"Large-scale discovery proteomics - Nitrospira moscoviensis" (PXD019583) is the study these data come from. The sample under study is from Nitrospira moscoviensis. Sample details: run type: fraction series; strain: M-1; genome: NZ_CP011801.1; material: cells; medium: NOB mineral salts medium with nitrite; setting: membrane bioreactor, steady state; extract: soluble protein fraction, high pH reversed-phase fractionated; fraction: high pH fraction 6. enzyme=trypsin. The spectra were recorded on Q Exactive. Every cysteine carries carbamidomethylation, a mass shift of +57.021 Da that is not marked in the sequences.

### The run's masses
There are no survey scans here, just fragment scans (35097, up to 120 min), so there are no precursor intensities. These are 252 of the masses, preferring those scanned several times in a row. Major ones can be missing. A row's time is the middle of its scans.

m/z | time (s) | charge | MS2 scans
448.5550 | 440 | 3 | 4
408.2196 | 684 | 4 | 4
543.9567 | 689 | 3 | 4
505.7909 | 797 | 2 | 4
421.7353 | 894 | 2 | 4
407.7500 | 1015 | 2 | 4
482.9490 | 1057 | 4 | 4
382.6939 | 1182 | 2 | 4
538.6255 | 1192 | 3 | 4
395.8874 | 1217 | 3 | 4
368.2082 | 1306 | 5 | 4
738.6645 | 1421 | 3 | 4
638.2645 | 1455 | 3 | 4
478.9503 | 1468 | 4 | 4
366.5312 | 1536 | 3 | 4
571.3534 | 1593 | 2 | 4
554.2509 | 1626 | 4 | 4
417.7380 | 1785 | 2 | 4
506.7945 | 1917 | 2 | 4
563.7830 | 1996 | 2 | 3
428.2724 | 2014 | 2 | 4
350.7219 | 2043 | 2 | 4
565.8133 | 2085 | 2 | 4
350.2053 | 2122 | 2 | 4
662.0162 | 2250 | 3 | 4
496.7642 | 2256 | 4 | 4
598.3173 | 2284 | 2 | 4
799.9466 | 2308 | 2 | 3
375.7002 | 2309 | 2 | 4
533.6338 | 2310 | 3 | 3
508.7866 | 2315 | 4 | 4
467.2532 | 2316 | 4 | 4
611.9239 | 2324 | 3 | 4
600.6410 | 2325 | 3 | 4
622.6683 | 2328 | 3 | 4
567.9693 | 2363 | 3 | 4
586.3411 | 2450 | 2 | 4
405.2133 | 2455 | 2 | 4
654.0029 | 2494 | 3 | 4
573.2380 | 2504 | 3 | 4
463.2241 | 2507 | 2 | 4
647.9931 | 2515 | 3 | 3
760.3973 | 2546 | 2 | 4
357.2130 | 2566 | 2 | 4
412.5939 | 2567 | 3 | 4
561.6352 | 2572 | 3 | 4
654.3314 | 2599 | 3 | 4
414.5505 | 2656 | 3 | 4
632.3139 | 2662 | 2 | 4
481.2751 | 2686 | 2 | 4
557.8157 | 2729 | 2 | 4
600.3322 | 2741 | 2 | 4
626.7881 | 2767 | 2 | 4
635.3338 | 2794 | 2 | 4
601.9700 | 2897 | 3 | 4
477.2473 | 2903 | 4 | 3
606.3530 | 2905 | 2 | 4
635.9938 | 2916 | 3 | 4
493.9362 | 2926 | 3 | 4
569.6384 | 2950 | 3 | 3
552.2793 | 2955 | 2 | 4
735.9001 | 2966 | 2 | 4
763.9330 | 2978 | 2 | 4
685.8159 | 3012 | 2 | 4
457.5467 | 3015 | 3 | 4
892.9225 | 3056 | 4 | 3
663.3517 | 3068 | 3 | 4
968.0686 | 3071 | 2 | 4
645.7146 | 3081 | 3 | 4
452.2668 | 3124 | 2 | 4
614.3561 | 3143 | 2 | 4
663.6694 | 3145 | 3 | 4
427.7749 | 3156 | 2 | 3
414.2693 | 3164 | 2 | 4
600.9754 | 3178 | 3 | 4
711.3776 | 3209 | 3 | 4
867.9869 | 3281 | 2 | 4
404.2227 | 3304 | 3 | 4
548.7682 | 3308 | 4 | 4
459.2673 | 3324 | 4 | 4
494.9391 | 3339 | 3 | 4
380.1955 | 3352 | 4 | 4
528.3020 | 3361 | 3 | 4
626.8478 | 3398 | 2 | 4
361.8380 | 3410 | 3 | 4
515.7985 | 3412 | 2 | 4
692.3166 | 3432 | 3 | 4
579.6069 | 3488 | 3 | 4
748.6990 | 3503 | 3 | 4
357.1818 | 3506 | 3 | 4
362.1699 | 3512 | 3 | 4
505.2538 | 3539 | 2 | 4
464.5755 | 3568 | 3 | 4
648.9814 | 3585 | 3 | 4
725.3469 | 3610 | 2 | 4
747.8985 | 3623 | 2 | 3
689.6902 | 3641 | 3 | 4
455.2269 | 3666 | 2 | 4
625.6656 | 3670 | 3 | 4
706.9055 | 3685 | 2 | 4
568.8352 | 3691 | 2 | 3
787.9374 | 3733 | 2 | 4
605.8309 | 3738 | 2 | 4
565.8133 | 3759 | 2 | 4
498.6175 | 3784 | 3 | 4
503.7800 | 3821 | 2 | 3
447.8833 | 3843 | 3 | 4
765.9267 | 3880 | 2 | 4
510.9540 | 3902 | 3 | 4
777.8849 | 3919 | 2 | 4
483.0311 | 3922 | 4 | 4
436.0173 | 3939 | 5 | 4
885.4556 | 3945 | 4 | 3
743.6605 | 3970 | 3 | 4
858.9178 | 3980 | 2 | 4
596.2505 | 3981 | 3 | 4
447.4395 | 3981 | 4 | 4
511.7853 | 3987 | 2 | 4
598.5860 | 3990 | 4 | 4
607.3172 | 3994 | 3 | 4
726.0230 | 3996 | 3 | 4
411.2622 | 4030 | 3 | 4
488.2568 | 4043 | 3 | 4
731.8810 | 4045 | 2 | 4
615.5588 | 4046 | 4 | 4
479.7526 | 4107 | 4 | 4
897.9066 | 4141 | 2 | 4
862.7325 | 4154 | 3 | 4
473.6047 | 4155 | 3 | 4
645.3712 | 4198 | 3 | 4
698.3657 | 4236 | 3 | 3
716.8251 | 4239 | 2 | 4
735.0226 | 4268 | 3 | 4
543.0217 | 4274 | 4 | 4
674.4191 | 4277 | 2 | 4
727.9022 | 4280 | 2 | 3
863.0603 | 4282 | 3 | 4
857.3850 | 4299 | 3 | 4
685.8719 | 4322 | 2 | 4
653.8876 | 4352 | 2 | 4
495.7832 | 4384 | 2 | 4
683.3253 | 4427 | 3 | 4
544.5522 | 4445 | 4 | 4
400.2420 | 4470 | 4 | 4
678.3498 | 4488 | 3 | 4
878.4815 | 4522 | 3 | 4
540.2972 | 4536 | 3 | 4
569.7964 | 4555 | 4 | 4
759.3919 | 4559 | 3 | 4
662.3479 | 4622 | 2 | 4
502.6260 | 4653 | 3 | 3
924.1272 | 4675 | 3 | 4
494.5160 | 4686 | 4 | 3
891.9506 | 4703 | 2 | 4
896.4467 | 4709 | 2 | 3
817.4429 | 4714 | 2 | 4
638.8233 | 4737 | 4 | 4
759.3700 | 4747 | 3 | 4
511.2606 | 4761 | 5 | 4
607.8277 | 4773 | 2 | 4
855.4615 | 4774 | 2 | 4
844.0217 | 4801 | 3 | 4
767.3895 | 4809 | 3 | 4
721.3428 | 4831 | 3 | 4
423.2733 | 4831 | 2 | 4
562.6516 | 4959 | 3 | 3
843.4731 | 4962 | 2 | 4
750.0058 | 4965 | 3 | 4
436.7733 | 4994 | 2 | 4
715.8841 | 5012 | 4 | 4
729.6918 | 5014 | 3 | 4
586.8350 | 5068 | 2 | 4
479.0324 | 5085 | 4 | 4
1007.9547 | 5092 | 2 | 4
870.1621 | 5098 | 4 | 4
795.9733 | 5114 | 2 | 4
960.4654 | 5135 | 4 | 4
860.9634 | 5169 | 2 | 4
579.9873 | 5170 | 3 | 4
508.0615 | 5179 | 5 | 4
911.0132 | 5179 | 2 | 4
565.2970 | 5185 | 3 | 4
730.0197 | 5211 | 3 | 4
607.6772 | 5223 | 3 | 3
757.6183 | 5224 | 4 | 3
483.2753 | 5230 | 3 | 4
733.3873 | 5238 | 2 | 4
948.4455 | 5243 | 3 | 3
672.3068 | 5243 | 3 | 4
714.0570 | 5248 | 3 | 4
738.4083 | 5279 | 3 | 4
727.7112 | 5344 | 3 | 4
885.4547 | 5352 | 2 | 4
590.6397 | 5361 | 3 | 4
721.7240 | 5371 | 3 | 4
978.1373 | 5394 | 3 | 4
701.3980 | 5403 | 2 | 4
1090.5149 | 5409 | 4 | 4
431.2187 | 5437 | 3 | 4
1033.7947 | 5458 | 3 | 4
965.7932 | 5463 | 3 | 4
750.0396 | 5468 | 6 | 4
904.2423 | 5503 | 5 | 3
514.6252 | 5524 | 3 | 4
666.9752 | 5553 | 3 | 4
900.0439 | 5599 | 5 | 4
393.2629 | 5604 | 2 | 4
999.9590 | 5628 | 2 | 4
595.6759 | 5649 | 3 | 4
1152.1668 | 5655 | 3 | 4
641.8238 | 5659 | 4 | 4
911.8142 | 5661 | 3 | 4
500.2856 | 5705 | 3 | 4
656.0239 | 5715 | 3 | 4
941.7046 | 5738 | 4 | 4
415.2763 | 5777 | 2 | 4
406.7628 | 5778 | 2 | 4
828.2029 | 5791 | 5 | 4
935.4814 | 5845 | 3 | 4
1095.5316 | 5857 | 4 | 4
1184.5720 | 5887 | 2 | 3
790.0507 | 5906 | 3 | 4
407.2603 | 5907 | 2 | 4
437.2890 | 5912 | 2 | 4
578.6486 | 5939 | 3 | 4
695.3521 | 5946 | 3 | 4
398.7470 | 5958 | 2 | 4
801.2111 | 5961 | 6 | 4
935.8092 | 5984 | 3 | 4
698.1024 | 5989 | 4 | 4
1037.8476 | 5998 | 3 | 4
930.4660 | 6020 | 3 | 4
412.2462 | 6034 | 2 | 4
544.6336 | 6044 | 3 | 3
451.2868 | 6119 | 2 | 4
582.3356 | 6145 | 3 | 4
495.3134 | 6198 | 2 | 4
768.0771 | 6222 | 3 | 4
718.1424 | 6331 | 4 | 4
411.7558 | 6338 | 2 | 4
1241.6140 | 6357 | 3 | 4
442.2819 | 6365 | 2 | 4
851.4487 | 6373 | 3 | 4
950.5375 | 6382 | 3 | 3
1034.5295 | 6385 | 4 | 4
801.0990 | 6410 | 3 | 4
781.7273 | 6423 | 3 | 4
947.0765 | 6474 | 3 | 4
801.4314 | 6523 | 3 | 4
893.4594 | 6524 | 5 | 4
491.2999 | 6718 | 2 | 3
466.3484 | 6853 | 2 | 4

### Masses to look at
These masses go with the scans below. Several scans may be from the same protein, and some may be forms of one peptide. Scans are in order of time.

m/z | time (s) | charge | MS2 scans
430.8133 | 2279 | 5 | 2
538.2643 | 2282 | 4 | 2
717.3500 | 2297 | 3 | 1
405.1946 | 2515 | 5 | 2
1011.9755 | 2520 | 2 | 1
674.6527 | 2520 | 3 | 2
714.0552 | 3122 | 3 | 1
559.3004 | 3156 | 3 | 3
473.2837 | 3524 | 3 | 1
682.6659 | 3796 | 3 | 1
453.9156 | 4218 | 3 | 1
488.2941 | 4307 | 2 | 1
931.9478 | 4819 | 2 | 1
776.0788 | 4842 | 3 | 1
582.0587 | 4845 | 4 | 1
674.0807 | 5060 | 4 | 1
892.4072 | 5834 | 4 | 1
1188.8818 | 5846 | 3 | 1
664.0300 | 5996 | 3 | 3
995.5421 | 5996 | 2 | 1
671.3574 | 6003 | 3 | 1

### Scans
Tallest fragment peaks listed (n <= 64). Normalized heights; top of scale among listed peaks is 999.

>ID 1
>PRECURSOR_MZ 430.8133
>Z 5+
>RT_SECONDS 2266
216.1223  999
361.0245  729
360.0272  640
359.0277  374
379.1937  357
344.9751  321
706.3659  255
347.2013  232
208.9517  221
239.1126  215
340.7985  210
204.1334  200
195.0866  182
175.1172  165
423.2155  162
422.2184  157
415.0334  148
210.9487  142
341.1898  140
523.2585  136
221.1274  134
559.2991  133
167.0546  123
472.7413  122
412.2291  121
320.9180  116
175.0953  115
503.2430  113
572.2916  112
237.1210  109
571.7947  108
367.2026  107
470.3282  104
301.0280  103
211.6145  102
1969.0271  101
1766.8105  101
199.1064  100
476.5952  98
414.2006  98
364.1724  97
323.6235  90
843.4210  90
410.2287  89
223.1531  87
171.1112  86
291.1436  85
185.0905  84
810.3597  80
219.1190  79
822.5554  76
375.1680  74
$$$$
First choice: KTHTFETYPTTHFFAHGK
Match probability: 99%
Other candidates: none
Interpreted peaks:
204.1334 → y2
341.1898 → y3
364.1724 → b6-17^2+
367.2026 → b3
412.2291 → y4
414.2006 → b7-18^2+
422.2184 → y7^2+
423.2155 → b7^2+
472.7413 → y8^2+
523.2585 → y9^2+
559.2991 → y5
571.7947 → y10^2+
572.2916 → y10^2+ iso1
706.3659 → y6
843.4210 → y7
1766.8105 → y15-17

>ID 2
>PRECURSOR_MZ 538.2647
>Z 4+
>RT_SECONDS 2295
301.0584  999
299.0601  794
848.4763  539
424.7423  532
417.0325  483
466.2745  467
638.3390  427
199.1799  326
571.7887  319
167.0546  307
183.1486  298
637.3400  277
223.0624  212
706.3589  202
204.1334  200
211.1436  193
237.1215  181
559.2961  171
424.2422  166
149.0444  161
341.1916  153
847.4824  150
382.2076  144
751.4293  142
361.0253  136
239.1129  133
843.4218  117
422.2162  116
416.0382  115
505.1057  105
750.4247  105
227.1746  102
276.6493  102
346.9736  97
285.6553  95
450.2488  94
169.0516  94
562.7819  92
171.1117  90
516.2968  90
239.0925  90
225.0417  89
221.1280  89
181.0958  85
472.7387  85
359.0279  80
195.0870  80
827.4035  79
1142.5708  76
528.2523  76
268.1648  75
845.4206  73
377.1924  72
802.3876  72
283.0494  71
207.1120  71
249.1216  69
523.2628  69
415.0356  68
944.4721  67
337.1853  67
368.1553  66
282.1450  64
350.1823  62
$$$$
Same neutral mass as scan 1, at another charge and at about the same time. The peaks in common include scan 1's y3, y5, y6, y7, y7^2+, y8^2+, y9^2+ and y10^2+.
First choice: KTHTFETYPTTHFFAHGK
Match probability: 99%
Other candidates: none
Interpreted peaks:
204.1334 → y2
341.1916 → y3
350.1823 → b3-17
422.2162 → y7^2+
450.2488 → b4-18
472.7387 → y8^2+
523.2628 → y9^2+
559.2961 → y5
562.7819 → y10-18^2+
571.7887 → y10^2+
706.3589 → y6
827.4035 → b7-18
843.4218 → y7
944.4721 → y8
1142.5708 → y10

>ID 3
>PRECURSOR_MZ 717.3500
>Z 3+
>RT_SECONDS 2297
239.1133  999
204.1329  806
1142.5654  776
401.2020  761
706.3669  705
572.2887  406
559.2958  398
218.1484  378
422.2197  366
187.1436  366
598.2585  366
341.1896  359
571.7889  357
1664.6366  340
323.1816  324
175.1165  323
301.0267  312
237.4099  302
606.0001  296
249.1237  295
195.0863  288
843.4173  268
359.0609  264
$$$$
The same neutral mass as scan 2, at another charge and at about the same time. Shared peaks include that scan's y2, y3, y5, y6, y7, y7^2+, y10 and y10^2+.
First choice: KTHTFETYPTTHFFAHGK
Match probability: 90%
Other candidates: none
Interpreted peaks:
195.0863 → int. HG
204.1329 → y2
239.1133 → int. TH
249.1237 → int. TF
323.1816 → y3-18
341.1896 → y3
422.2197 → y7^2+
559.2958 → y5
571.7889 → y10^2+
572.2887 → y10^2+ iso1
706.3669 → y6
843.4173 → y7
1142.5654 → y10

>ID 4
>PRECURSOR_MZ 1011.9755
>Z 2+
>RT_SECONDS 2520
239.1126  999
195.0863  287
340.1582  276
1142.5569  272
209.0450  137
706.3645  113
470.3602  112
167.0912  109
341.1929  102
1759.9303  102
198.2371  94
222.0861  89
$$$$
First choice: THTFETYPTTHFFAHGK as its M+1 isotope
Match probability: 90%
Other candidates: none
Interpreted peaks:
167.0912 → int. HG-28
195.0863 → int. HG
239.1126 → b2
340.1582 → b3
341.1929 → y3
706.3645 → y6
1142.5569 → y10

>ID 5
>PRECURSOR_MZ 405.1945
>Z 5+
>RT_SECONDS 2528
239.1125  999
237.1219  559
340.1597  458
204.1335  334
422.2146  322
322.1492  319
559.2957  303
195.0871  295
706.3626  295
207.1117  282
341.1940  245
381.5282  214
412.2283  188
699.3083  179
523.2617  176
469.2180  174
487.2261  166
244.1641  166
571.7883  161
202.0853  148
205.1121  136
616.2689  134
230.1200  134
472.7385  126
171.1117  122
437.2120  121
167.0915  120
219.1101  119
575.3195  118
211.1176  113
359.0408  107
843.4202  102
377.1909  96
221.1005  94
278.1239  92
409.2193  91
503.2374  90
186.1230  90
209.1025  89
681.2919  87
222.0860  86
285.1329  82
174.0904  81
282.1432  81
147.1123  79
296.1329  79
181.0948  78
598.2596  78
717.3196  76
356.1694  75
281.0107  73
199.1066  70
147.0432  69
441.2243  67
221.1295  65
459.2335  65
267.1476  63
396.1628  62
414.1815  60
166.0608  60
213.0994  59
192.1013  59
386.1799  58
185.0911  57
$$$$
Compared with scan 3, this peptide measures about 128.09 Da lighter. Recurring here: scan 3's y2, y3, y5, y6, y7, y7^2+ and y10^2+.
First choice: THTFETYPTTHFFAHGK
Match probability: 99%
Other candidates: none
Interpreted peaks:
147.1123 → y1
167.0915 → int. HG-28
171.1117 → int. PT-28
181.0948 → int. PT-18
186.1230 → y2-18
195.0871 → int. HG
199.1066 → int. PT
204.1335 → y2
209.1025 → int. AH
211.1176 → a2
219.1101 → int. FA
221.1005 → b2-18
239.1125 → b2
285.1329 → int. HF
322.1492 → b3-18
340.1597 → b3
341.1940 → y3
356.1694 → int. FAH
381.5282 → y10^3+
386.1799 → int. HTF
412.2283 → y4
422.2146 → y7^2+
437.2120 → int. PTTH
459.2335 → a4
469.2180 → b4-18
472.7385 → y8^2+
487.2261 → b4
503.2374 → int. HFFA
523.2617 → y9^2+
559.2957 → y5
571.7883 → y10^2+
598.2596 → b5-18
616.2689 → b5
699.3083 → b6-18
706.3626 → y6
717.3196 → b6
843.4202 → y7

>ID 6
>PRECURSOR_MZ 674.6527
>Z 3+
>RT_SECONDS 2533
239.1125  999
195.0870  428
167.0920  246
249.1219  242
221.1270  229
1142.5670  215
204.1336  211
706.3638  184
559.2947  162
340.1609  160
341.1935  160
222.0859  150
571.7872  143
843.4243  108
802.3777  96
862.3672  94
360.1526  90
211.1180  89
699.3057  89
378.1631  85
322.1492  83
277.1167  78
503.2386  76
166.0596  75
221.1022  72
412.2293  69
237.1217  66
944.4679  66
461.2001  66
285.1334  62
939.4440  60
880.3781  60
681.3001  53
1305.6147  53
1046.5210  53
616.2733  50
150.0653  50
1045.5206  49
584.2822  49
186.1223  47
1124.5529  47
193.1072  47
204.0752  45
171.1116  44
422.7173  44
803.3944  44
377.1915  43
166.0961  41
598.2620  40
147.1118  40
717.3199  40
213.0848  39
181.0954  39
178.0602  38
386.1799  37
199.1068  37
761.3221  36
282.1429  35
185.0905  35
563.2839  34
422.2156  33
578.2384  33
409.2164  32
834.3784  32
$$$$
The same neutral mass as scan 5, in a different charge state and at about the same time. Recurring here: that scan's y2, y3, y4, y5, y6, y7, y7^2+ and y10^2+.
First choice: THTFETYPTTHFFAHGK
Match probability: 99%
Other candidates: none
Interpreted peaks:
147.1118 → y1
167.0920 → int. HG-28
171.1116 → int. PT-28
181.0954 → int. PT-18
186.1223 → y2-18
195.0870 → int. HG
199.1068 → int. PT
204.1336 → y2
211.1180 → a2
221.1022 → b2-18
221.1270 → int. TF-28
239.1125 → b2
249.1219 → int. TF
277.1167 → int. FE
285.1334 → int. HF
322.1492 → b3-18
340.1609 → b3
341.1935 → y3
360.1526 → int. TFE-18
378.1631 → int. TFE
386.1799 → int. HTF
412.2293 → y4
422.2156 → y7^2+
503.2386 → int. HFFA
559.2947 → y5
563.2839 → y10-17^2+
571.7872 → y10^2+
584.2822 → int. PTTHF
598.2620 → b5-18
616.2733 → b5
699.3057 → b6-18
706.3638 → y6
717.3199 → b6
843.4243 → y7
862.3672 → b7-18
880.3781 → b7
944.4679 → y8
1045.5206 → y9
1046.5210 → y9 iso1
1124.5529 → y10-18
1142.5670 → y10
1305.6147 → y11

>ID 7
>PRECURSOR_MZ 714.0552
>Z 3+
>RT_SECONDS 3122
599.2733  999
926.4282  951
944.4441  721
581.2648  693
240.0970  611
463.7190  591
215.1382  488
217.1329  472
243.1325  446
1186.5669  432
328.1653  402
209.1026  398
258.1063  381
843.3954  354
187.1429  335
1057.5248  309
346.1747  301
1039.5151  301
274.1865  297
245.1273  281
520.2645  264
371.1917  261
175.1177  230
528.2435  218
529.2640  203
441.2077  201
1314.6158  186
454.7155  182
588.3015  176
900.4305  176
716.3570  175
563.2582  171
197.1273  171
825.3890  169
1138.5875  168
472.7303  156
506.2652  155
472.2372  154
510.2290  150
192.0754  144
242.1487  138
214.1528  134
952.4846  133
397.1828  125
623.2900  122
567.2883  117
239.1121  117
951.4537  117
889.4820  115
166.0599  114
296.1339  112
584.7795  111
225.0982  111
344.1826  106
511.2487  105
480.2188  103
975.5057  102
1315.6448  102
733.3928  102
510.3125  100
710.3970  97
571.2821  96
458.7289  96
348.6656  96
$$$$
First choice: AHPQTVVVGLSVNQAEHVVR
Match probability: 85%
Other candidates: none
Interpreted peaks:
175.1177 → y1
209.1026 → b2
274.1865 → y2
510.3125 → y4
710.3970 → y6
716.3570 → b7-17
733.3928 → b7
889.4820 → b9
952.4846 → y8
1138.5875 → y10

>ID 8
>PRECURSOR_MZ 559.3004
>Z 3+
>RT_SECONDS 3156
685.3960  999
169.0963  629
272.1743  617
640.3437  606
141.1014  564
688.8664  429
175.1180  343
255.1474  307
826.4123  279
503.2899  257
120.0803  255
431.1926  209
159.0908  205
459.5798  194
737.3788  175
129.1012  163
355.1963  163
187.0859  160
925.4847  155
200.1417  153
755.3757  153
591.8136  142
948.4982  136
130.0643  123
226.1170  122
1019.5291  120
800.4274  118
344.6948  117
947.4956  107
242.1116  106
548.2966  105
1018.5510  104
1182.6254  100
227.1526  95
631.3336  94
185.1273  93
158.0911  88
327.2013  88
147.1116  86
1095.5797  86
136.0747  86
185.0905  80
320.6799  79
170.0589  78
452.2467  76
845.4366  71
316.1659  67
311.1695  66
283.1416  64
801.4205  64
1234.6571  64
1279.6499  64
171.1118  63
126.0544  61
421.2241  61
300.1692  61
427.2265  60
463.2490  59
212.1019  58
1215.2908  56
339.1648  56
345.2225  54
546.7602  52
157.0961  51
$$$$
First choice: WIPPSGLVADHGTAVR
Match probability: 99%
Other candidates: none
Interpreted peaks:
157.0961 → int. PS-28
158.0911 → y1-17
159.0908 → immonium W
171.1118 → int. GL
175.1180 → y1
185.0905 → int. PS
242.1116 → int. PSG
272.1743 → a2
300.1692 → b2
320.6799 → y6^2+
339.1648 → int. PPSG
345.2225 → y3
355.1963 → int. PSGL
427.2265 → y13^3+
452.2467 → int. PPSGL
459.5798 → y14^3+
463.2490 → y9^2+
503.2899 → y5
548.2966 → y11^2+
591.8136 → y12^2+
631.3336 → y13-18^2+
640.3437 → y6
688.8664 → y14^2+
737.3788 → y7-18
755.3757 → y7
826.4123 → y8
925.4847 → y9
1095.5797 → y11
1182.6254 → y12
1279.6499 → y13

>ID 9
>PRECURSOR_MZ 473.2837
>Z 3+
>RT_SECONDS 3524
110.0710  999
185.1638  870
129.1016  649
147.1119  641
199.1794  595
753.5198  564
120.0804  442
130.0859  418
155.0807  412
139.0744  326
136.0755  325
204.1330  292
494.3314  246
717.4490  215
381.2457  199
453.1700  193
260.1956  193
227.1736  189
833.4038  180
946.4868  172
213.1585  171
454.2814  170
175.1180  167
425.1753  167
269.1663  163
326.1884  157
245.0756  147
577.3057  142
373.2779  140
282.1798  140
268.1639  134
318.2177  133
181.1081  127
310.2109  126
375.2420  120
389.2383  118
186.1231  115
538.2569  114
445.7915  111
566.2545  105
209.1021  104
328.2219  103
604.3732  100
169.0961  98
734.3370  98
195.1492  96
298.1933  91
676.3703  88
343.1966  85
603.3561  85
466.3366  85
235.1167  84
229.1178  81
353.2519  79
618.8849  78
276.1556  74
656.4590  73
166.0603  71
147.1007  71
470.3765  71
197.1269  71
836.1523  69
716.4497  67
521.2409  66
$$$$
First choice: VLDEAHPALVLLK
Match probability: 99%
Other candidates: none
Interpreted peaks:
110.0710 → immonium H
129.1016 → y1-18
130.0859 → y1-17
147.1119 → y1
185.1638 → a2
195.1492 → b2-18
213.1585 → b2
260.1956 → y2
282.1798 → int. PAL
373.2779 → y3
381.2457 → int. PALV
445.7915 → y8^2+
453.1700 → int. DEAH
494.3314 → int. PALVL
656.4590 → y6
753.5198 → y7
833.4038 → b8
946.4868 → b9

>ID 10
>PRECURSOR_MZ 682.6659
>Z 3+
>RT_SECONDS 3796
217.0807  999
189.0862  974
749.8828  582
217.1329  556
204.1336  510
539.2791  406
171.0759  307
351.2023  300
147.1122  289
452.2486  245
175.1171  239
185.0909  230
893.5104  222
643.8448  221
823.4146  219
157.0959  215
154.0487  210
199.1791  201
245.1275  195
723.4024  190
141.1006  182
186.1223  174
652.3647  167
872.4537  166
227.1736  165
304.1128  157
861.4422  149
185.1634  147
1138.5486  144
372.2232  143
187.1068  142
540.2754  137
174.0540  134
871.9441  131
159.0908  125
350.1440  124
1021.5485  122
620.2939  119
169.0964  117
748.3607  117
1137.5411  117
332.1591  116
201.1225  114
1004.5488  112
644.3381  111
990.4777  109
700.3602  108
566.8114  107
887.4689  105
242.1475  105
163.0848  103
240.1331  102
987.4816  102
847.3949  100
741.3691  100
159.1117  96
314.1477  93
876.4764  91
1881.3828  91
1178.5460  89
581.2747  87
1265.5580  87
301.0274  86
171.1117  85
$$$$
First choice: SESPFPDHQQGLAISTFGK
Match probability: 99%
Other candidates: none
Interpreted peaks:
147.1122 → y1
157.0959 → int. SP-28
171.1117 → int. GL
185.0909 → int. SP
186.1223 → y2-18
187.1068 → y2-17
189.0862 → a2
201.1225 → int. IS
204.1336 → y2
217.0807 → b2
217.1329 → int. PF-28
242.1475 → int. GLA
245.1275 → int. PF
304.1128 → b3
314.1477 → int. SPF-18
332.1591 → int. SPF
350.1440 → int. PDH
351.2023 → y3
452.2486 → y4
539.2791 → y5
643.8448 → y12^2+
652.3647 → y6
723.4024 → y7
741.3691 → y14-17^2+
749.8828 → y14^2+
823.4146 → y15^2+
871.9441 → y16^2+
872.4537 → y16^2+ iso1
876.4764 → y9-17
893.5104 → y9

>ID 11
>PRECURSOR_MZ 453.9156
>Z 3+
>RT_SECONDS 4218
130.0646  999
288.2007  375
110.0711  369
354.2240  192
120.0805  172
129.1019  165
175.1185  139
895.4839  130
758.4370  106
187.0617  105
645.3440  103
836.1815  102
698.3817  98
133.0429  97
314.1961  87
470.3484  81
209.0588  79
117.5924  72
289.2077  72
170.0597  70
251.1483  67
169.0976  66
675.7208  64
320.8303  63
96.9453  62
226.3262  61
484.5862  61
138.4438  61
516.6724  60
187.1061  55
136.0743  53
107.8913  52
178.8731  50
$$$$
First choice: VDLHHLLEDLR
Match probability: 99%
Other candidates: none
Interpreted peaks:
110.0711 → immonium H
175.1185 → y1
187.1061 → a2
288.2007 → y2
645.3440 → y5
758.4370 → y6
895.4839 → y7

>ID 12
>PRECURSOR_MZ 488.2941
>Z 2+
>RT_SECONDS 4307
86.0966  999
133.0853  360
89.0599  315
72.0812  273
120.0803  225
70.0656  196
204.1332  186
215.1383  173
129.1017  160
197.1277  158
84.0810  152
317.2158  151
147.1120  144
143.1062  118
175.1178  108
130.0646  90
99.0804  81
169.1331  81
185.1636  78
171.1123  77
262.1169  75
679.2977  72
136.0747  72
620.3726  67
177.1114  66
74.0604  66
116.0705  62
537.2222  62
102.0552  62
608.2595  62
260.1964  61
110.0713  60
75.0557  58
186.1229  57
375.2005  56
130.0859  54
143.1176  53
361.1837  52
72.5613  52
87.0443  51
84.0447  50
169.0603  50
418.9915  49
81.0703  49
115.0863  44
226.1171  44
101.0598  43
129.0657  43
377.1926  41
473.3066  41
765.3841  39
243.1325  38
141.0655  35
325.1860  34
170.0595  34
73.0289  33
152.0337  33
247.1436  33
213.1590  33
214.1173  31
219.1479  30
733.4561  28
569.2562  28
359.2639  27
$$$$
First choice: ELLFNVLK
Match probability: 99%
Other candidates: none
Interpreted peaks:
72.0812 → immonium V
84.0447 → immonium E-18
84.0810 → immonium K-17
86.0966 → immonium L/I
102.0552 → a1
120.0803 → immonium F
129.1017 → y1-18
130.0859 → y1-17
147.1120 → y1
215.1383 → a2
243.1325 → b2
260.1964 → y2
359.2639 → y3
361.1837 → int. FNV
375.2005 → int. LFN
473.3066 → y4
620.3726 → y5
733.4561 → y6

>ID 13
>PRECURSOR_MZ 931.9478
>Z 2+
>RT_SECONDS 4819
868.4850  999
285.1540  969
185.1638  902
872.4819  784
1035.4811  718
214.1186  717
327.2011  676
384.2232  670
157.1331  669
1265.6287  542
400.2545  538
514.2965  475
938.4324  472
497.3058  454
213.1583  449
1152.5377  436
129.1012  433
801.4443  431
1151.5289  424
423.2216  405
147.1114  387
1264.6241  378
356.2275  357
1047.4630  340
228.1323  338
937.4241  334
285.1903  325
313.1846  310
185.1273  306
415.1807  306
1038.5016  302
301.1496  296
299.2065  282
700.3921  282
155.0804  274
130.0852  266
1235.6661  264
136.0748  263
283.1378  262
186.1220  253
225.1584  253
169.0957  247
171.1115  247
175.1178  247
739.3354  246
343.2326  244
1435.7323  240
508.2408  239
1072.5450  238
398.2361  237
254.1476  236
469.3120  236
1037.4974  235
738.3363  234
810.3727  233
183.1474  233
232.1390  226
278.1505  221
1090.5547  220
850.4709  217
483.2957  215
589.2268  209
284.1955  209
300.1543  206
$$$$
First choice: no confident match

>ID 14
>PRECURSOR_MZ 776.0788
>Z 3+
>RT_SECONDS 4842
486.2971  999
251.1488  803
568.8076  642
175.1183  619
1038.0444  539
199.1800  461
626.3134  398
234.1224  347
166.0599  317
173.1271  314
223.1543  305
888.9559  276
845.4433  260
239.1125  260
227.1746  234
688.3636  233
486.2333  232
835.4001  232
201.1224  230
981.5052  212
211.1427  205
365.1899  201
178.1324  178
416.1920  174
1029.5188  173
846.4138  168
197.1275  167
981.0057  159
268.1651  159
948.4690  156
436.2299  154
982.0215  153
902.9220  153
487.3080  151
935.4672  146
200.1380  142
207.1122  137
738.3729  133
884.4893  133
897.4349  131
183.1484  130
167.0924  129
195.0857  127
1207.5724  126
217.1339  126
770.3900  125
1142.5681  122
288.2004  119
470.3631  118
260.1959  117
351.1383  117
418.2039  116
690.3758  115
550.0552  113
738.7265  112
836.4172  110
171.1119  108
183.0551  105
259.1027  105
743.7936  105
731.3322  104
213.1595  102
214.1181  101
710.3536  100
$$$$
First choice: LHNALSPLLDDGYLEETLRR as its M+1 isotope
Match probability: 90%
Other candidates: none
Interpreted peaks:
175.1183 → y1
223.1543 → a2
251.1488 → b2
365.1899 → b3
436.2299 → b4
568.8076 → y9^2+
626.3134 → y10^2+
845.4433 → y14^2+
888.9559 → y15^2+
981.0057 → y17^2+
981.5052 → y17^2+ iso1
1029.5188 → y18-17^2+
1038.0444 → y18^2+

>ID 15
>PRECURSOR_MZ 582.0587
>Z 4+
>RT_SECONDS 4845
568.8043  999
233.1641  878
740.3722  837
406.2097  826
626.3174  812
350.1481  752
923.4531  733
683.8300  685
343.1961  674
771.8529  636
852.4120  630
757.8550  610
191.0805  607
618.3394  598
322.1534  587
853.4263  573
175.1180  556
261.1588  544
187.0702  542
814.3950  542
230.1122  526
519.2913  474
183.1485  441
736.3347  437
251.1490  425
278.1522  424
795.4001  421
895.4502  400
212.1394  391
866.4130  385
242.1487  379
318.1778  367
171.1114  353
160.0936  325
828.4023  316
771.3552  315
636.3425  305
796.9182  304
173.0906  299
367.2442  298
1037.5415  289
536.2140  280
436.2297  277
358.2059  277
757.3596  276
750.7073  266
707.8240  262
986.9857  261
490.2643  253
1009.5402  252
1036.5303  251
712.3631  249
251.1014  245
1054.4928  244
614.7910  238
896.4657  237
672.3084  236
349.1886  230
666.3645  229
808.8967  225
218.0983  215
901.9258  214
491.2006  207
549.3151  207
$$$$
First choice: LHNALSPLLDDGYLEETLRR
Match probability: 99%
Other candidates: none
Interpreted peaks:
175.1180 → y1
251.1490 → b2
436.2297 → b4
549.3151 → b5
568.8043 → y9^2+
618.3394 → b6-18
626.3174 → y10^2+
636.3425 → b6
683.8300 → y11^2+
740.3722 → y12^2+
796.9182 → y13^2+

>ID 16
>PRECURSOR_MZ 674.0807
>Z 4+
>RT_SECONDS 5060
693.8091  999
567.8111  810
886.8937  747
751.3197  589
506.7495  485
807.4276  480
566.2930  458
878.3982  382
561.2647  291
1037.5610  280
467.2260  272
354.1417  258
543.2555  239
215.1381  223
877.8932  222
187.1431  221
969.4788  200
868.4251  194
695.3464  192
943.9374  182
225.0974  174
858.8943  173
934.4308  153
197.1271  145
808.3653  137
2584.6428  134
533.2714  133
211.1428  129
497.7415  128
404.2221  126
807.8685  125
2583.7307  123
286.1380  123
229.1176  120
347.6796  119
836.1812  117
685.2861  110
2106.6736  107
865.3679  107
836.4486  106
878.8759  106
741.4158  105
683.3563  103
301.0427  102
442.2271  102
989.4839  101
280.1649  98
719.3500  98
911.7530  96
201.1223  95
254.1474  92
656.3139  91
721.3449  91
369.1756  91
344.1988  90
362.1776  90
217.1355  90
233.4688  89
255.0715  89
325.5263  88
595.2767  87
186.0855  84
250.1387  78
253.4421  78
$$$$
First choice: SHELVQLLGTIDGAMDEAEQSHRR as its M+1 isotope
Match probability: 99%
Other candidates: none
Interpreted peaks:
187.1431 → int. TI-28
197.1271 → int. TI-18
201.1223 → int. ID-28
215.1381 → int. TI
225.0974 → b2
229.1176 → int. ID
286.1380 → int. IDG
347.6796 → b6^2+
354.1417 → b3
404.2221 → b7^2+
442.2271 → y7^2+
467.2260 → b4
497.7415 → y8-18^2+
506.7495 → y8^2+
566.2930 → b5
683.3563 → y5
685.2861 → y12-17^2+
693.8091 → y12^2+
751.3197 → y13^2+
807.4276 → b7
807.8685 → y14^2+
808.3653 → y14^2+ iso1
877.8932 → y16-18^2+
878.3982 → y16-17^2+
886.8937 → y16^2+
934.4308 → y17-18^2+

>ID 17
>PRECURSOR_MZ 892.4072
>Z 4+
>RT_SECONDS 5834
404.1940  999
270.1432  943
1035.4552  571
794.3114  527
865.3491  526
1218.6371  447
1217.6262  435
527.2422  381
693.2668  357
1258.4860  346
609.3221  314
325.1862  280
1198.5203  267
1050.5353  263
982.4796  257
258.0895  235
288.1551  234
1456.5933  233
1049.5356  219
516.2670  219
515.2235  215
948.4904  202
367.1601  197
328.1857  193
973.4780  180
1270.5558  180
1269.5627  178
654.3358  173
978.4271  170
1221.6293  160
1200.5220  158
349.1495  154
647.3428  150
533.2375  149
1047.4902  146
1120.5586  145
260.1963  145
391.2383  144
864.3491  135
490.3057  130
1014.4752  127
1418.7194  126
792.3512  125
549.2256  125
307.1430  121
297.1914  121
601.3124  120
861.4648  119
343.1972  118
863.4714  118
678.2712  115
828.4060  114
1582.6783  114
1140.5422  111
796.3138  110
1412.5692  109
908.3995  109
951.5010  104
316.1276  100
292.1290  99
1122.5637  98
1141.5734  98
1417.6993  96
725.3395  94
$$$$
First choice: STVLDVSDAN[Deamidated]YKEFTDSPGAVVAYGLATCEPCK as its M+1 isotope
Match probability: 75%
Other candidates: STVLDVSDANYKEFTDSPGAVVAYGLATCEPCK as its M+2 isotope 15%
Interpreted peaks for the first candidate:
258.0895 → int. PC
270.1432 → b3-18
288.1551 → b3
292.1290 → int. AYG
307.1430 → y2
325.1862 → int. PGAV
328.1857 → int. VLD
343.1972 → int. GLAT
404.1940 → y3
515.2235 → y4-18
516.2670 → b5
533.2375 → y4
693.2668 → y5
725.3395 → y13-18^2+
794.3114 → y6
865.3491 → y7
978.4271 → y8
1014.4752 → b19^2+
1035.4552 → y9
1140.5422 → b22-17^2+
1198.5203 → y10
1269.5627 → y11
1270.5558 → y11 iso1

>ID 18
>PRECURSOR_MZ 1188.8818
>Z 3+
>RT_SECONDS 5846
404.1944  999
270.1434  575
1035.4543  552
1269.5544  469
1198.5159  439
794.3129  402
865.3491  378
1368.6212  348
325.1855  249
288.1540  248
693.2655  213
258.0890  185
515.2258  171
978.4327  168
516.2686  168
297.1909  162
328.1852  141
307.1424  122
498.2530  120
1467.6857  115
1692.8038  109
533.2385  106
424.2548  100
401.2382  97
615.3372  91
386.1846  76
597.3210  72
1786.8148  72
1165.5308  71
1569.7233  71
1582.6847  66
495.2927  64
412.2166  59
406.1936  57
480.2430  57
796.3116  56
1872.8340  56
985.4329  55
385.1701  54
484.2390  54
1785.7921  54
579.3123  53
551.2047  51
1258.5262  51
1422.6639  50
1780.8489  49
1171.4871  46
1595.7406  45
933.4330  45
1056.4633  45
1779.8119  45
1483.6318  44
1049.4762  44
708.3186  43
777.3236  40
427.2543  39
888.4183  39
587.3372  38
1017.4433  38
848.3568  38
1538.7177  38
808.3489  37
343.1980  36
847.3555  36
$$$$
First choice: STVLDVSDANYKEFTDSPGAVVAYGLATCEPCK
Match probability: 99%
Other candidates: none
Interpreted peaks:
258.0890 → int. PC
270.1434 → b3-18
288.1540 → b3
307.1424 → y2
325.1855 → int. PGAV
328.1852 → int. VLD
343.1980 → int. GLAT
386.1846 → y3-18
401.2382 → b4
404.1944 → y3
424.2548 → int. PGAVV
427.2543 → int. VLDV
495.2927 → int. PGAVVA
498.2530 → b5-18
515.2258 → y4-18
516.2686 → b5
533.2385 → y4
587.3372 → a6
597.3210 → b6-18
615.3372 → b6
693.2655 → y5
794.3129 → y6
865.3491 → y7
888.4183 → b9
978.4327 → y8
985.4329 → b10-17
1017.4433 → y9-18
1035.4543 → y9
1049.4762 → b20^2+
1165.5308 → b11
1198.5159 → y10
1269.5544 → y11
1368.6212 → y12
1422.6639 → b13
1467.6857 → y13
1538.7177 → y14
1569.7233 → b14
1582.6847 → y29^2+
1595.7406 → y15
1692.8038 → y16
1779.8119 → y17
1785.7921 → b16
1872.8340 → b17

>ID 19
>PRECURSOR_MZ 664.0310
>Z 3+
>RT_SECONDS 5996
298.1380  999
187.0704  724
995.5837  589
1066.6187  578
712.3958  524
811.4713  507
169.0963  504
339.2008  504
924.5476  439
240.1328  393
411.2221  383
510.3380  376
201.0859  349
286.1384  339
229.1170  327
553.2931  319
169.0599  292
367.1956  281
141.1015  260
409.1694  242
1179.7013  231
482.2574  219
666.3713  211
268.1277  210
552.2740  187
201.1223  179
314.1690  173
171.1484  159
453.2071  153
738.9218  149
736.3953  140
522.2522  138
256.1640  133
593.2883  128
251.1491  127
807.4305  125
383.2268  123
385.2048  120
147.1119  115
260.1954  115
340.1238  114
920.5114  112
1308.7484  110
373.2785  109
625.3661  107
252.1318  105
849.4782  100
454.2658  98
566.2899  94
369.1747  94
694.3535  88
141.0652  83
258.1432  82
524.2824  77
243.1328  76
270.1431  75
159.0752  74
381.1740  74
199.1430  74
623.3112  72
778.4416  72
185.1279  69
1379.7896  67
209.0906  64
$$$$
First choice: EGVVEPAELAALVSDHLLK
Match probability: 99%
Other candidates: none
Interpreted peaks:
141.1015 → int. PA-28
147.1119 → y1
159.0752 → a2
169.0599 → b2-18
169.0963 → int. PA
171.1484 → int. VV-28
185.1279 → int. LA
187.0704 → b2
199.1430 → int. VV
201.0859 → int. AE
201.1223 → int. VE-28
229.1170 → int. VE
243.1328 → int. EL
251.1491 → int. HL
256.1640 → int. GVV
258.1432 → a3
260.1954 → y2
268.1277 → b3-18
286.1384 → b3
298.1380 → int. EPA
314.1690 → int. AEL
340.1238 → int. SDH
367.1956 → b4-18
373.2785 → y3
385.2048 → b4
411.2221 → int. PAEL
453.2071 → int. SDHL
454.2658 → y8-17^2+
482.2574 → int. PAELA
510.3380 → y4
553.2931 → int. PAELAA
593.2883 → b6-18
625.3661 → y5
712.3958 → y6
738.9218 → y14^2+
811.4713 → y7
924.5476 → y8
995.5837 → y9
1066.6187 → y10
1179.7013 → y11
1308.7484 → y12
1379.7896 → y13

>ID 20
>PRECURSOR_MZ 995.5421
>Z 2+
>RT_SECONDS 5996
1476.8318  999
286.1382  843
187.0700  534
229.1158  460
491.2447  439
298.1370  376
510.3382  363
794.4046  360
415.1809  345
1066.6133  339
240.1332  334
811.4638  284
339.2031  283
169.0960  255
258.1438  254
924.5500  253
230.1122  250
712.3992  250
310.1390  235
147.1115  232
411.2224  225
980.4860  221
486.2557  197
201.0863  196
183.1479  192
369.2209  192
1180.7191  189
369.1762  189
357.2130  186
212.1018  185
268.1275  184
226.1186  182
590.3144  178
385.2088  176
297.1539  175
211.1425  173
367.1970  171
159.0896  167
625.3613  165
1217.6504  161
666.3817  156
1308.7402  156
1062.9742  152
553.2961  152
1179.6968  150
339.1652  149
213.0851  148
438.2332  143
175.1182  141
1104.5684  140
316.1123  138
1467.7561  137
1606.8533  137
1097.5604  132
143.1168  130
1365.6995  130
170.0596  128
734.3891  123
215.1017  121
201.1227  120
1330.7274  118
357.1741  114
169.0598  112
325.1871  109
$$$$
Same neutral mass as scan 19, in a different charge state and at about the same time. The peaks in common include scan 19's y4, y5, y6, y7, y8, y10, y11 and y12.
First choice: EGVVEPAELAALVSDHLLK
Match probability: 99%
Other candidates: none
Interpreted peaks:
147.1115 → y1
169.0598 → b2-18
187.0700 → b2
258.1438 → a3
268.1275 → b3-18
286.1382 → b3
298.1370 → int. EPA
357.2130 → a4
367.1970 → b4-18
385.2088 → b4
411.2224 → int. PAEL
510.3382 → y4
553.2961 → int. PAELAA
625.3613 → y5
712.3992 → y6
811.4638 → y7
924.5500 → y8
1066.6133 → y10
1179.6968 → y11
1308.7402 → y12
1365.6995 → b14
1476.8318 → y14

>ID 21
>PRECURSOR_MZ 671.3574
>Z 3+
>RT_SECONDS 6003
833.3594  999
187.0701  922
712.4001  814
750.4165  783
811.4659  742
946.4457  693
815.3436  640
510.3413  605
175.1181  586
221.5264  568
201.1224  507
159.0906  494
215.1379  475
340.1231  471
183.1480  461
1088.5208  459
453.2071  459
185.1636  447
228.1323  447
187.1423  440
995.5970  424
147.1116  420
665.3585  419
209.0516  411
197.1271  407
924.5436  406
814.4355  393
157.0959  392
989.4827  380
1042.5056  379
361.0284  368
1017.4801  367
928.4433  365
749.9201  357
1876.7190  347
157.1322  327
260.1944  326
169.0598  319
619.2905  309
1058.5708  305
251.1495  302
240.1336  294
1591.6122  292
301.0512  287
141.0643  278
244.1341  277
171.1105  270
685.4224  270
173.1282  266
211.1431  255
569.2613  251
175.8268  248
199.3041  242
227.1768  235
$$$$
Relative to scan 19, this peptide measures about 21.98 Da heavier. Shared peaks include scan 19's b2, y1, y2, y4, y6, y7, y8 and y9. Shifted by that mass, divided by the ion's charge: scan 19's y14^2+ to 749.9201.
First choice: EGVVEPAELAALVSDHLLK and a sodium ion in place of a proton (+21.982 Da), position not fixed by the fragments
Match probability: 90%
Other candidates: none
Interpreted peaks:
147.1116 → y1
157.0959 → int. GV
169.0598 → b2-18
187.0701 → b2
187.1423 → y3^2+
227.1768 → int. LL
251.1495 → int. HL
260.1944 → y2
340.1231 → int. SDH
453.2071 → int. SDHL
510.3413 → y4
665.3585 → p-18^3+
712.4001 → y6
749.9201 → y14^2+
811.4659 → y7
814.4355 → y15^2+
815.3436 → b8-18
833.3594 → b8
924.5436 → y8
928.4433 → b9-18
946.4457 → b9
989.4827 → a10
995.5970 → y9
1017.4801 → b10
1088.5208 → b11

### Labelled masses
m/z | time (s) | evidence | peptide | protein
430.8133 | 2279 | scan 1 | KTHTFETYPTTHFFAHGK | Putative Thioredoxin (A0A0K2GIL5)
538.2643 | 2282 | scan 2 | KTHTFETYPTTHFFAHGK | Putative Thioredoxin (A0A0K2GIL5)
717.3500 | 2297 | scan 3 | KTHTFETYPTTHFFAHGK | Putative Thioredoxin (A0A0K2GIL5)
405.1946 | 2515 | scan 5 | THTFETYPTTHFFAHGK | Putative Thioredoxin (A0A0K2GIL5)
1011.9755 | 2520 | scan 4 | THTFETYPTTHFFAHGK as its M+1 isotope | Putative Thioredoxin (A0A0K2GIL5)
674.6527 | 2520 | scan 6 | THTFETYPTTHFFAHGK | Putative Thioredoxin (A0A0K2GIL5)
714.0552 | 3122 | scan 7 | AHPQTVVVGLSVNQAEHVVR | Histidine kinase (A0A0K2GDE2)
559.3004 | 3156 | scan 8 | WIPPSGLVADHGTAVR | Uncharacterized protein (A0A0K2G7W3)
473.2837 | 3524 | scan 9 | VLDEAHPALVLLK | Histidine kinase (A0A0K2GDE2)
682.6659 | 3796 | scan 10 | SESPFPDHQQGLAISTFGK | Uncharacterized protein (A0A0K2G7W3)
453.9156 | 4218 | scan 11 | VDLHHLLEDLR | Uncharacterized protein (A0A0K2G7W3)
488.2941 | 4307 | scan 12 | ELLFNVLK | Histidine kinase (A0A0K2GDE2)
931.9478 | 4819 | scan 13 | unknown | -
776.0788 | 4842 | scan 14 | LHNALSPLLDDGYLEETLRR as its M+1 isotope | Uncharacterized protein (A0A0K2G7W3)
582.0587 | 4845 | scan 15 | LHNALSPLLDDGYLEETLRR | Uncharacterized protein (A0A0K2G7W3)
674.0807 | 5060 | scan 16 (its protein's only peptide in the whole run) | SHELVQLLGTIDGAMDEAEQSHRR as its M+1 isotope | histidine kinase (A0A0K2G6N8) (rests on one peptide)
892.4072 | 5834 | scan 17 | STVLDVSDAN[Deamidated]YKEFTDSPGAVVAYGLATCEPCK as its M+1 isotope (uncertain) | Putative Thioredoxin (A0A0K2GIL5)
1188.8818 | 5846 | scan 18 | STVLDVSDANYKEFTDSPGAVVAYGLATCEPCK | Putative Thioredoxin (A0A0K2GIL5)
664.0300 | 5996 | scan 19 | EGVVEPAELAALVSDHLLK | Putative Thioredoxin (A0A0K2GIL5)
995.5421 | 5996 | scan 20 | EGVVEPAELAALVSDHLLK | Putative Thioredoxin (A0A0K2GIL5)
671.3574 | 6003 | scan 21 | EGVVEPAELAALVSDHLLK and a sodium ion in place of a proton (+21.982 Da), position not fixed by the fragments | Putative Thioredoxin (A0A0K2GIL5)

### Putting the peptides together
- Scans 1, 2, 3, 4, 5, 6, 17, 18, 19, 20 and 21: 4 peptides of Putative Thioredoxin (NITMOv2_4333, A0A0K2GIL5). These scans cover residues 2-34, 68-85 and 91-109 of its 109 residues.
- Scans 7, 9 and 12: 3 peptides of Histidine kinase (NITMOv2_2557, A0A0K2GDE2). These scans cover residues 44-56, 722-729 and 920-939 of its 972 residues.
- Scans 8, 10, 11, 14 and 15: 4 peptides of Uncharacterized protein (NITMOv2_0503, A0A0K2G7W3). These scans cover residues 50-60, 173-188, 191-210 and 273-291 of its 580 residues.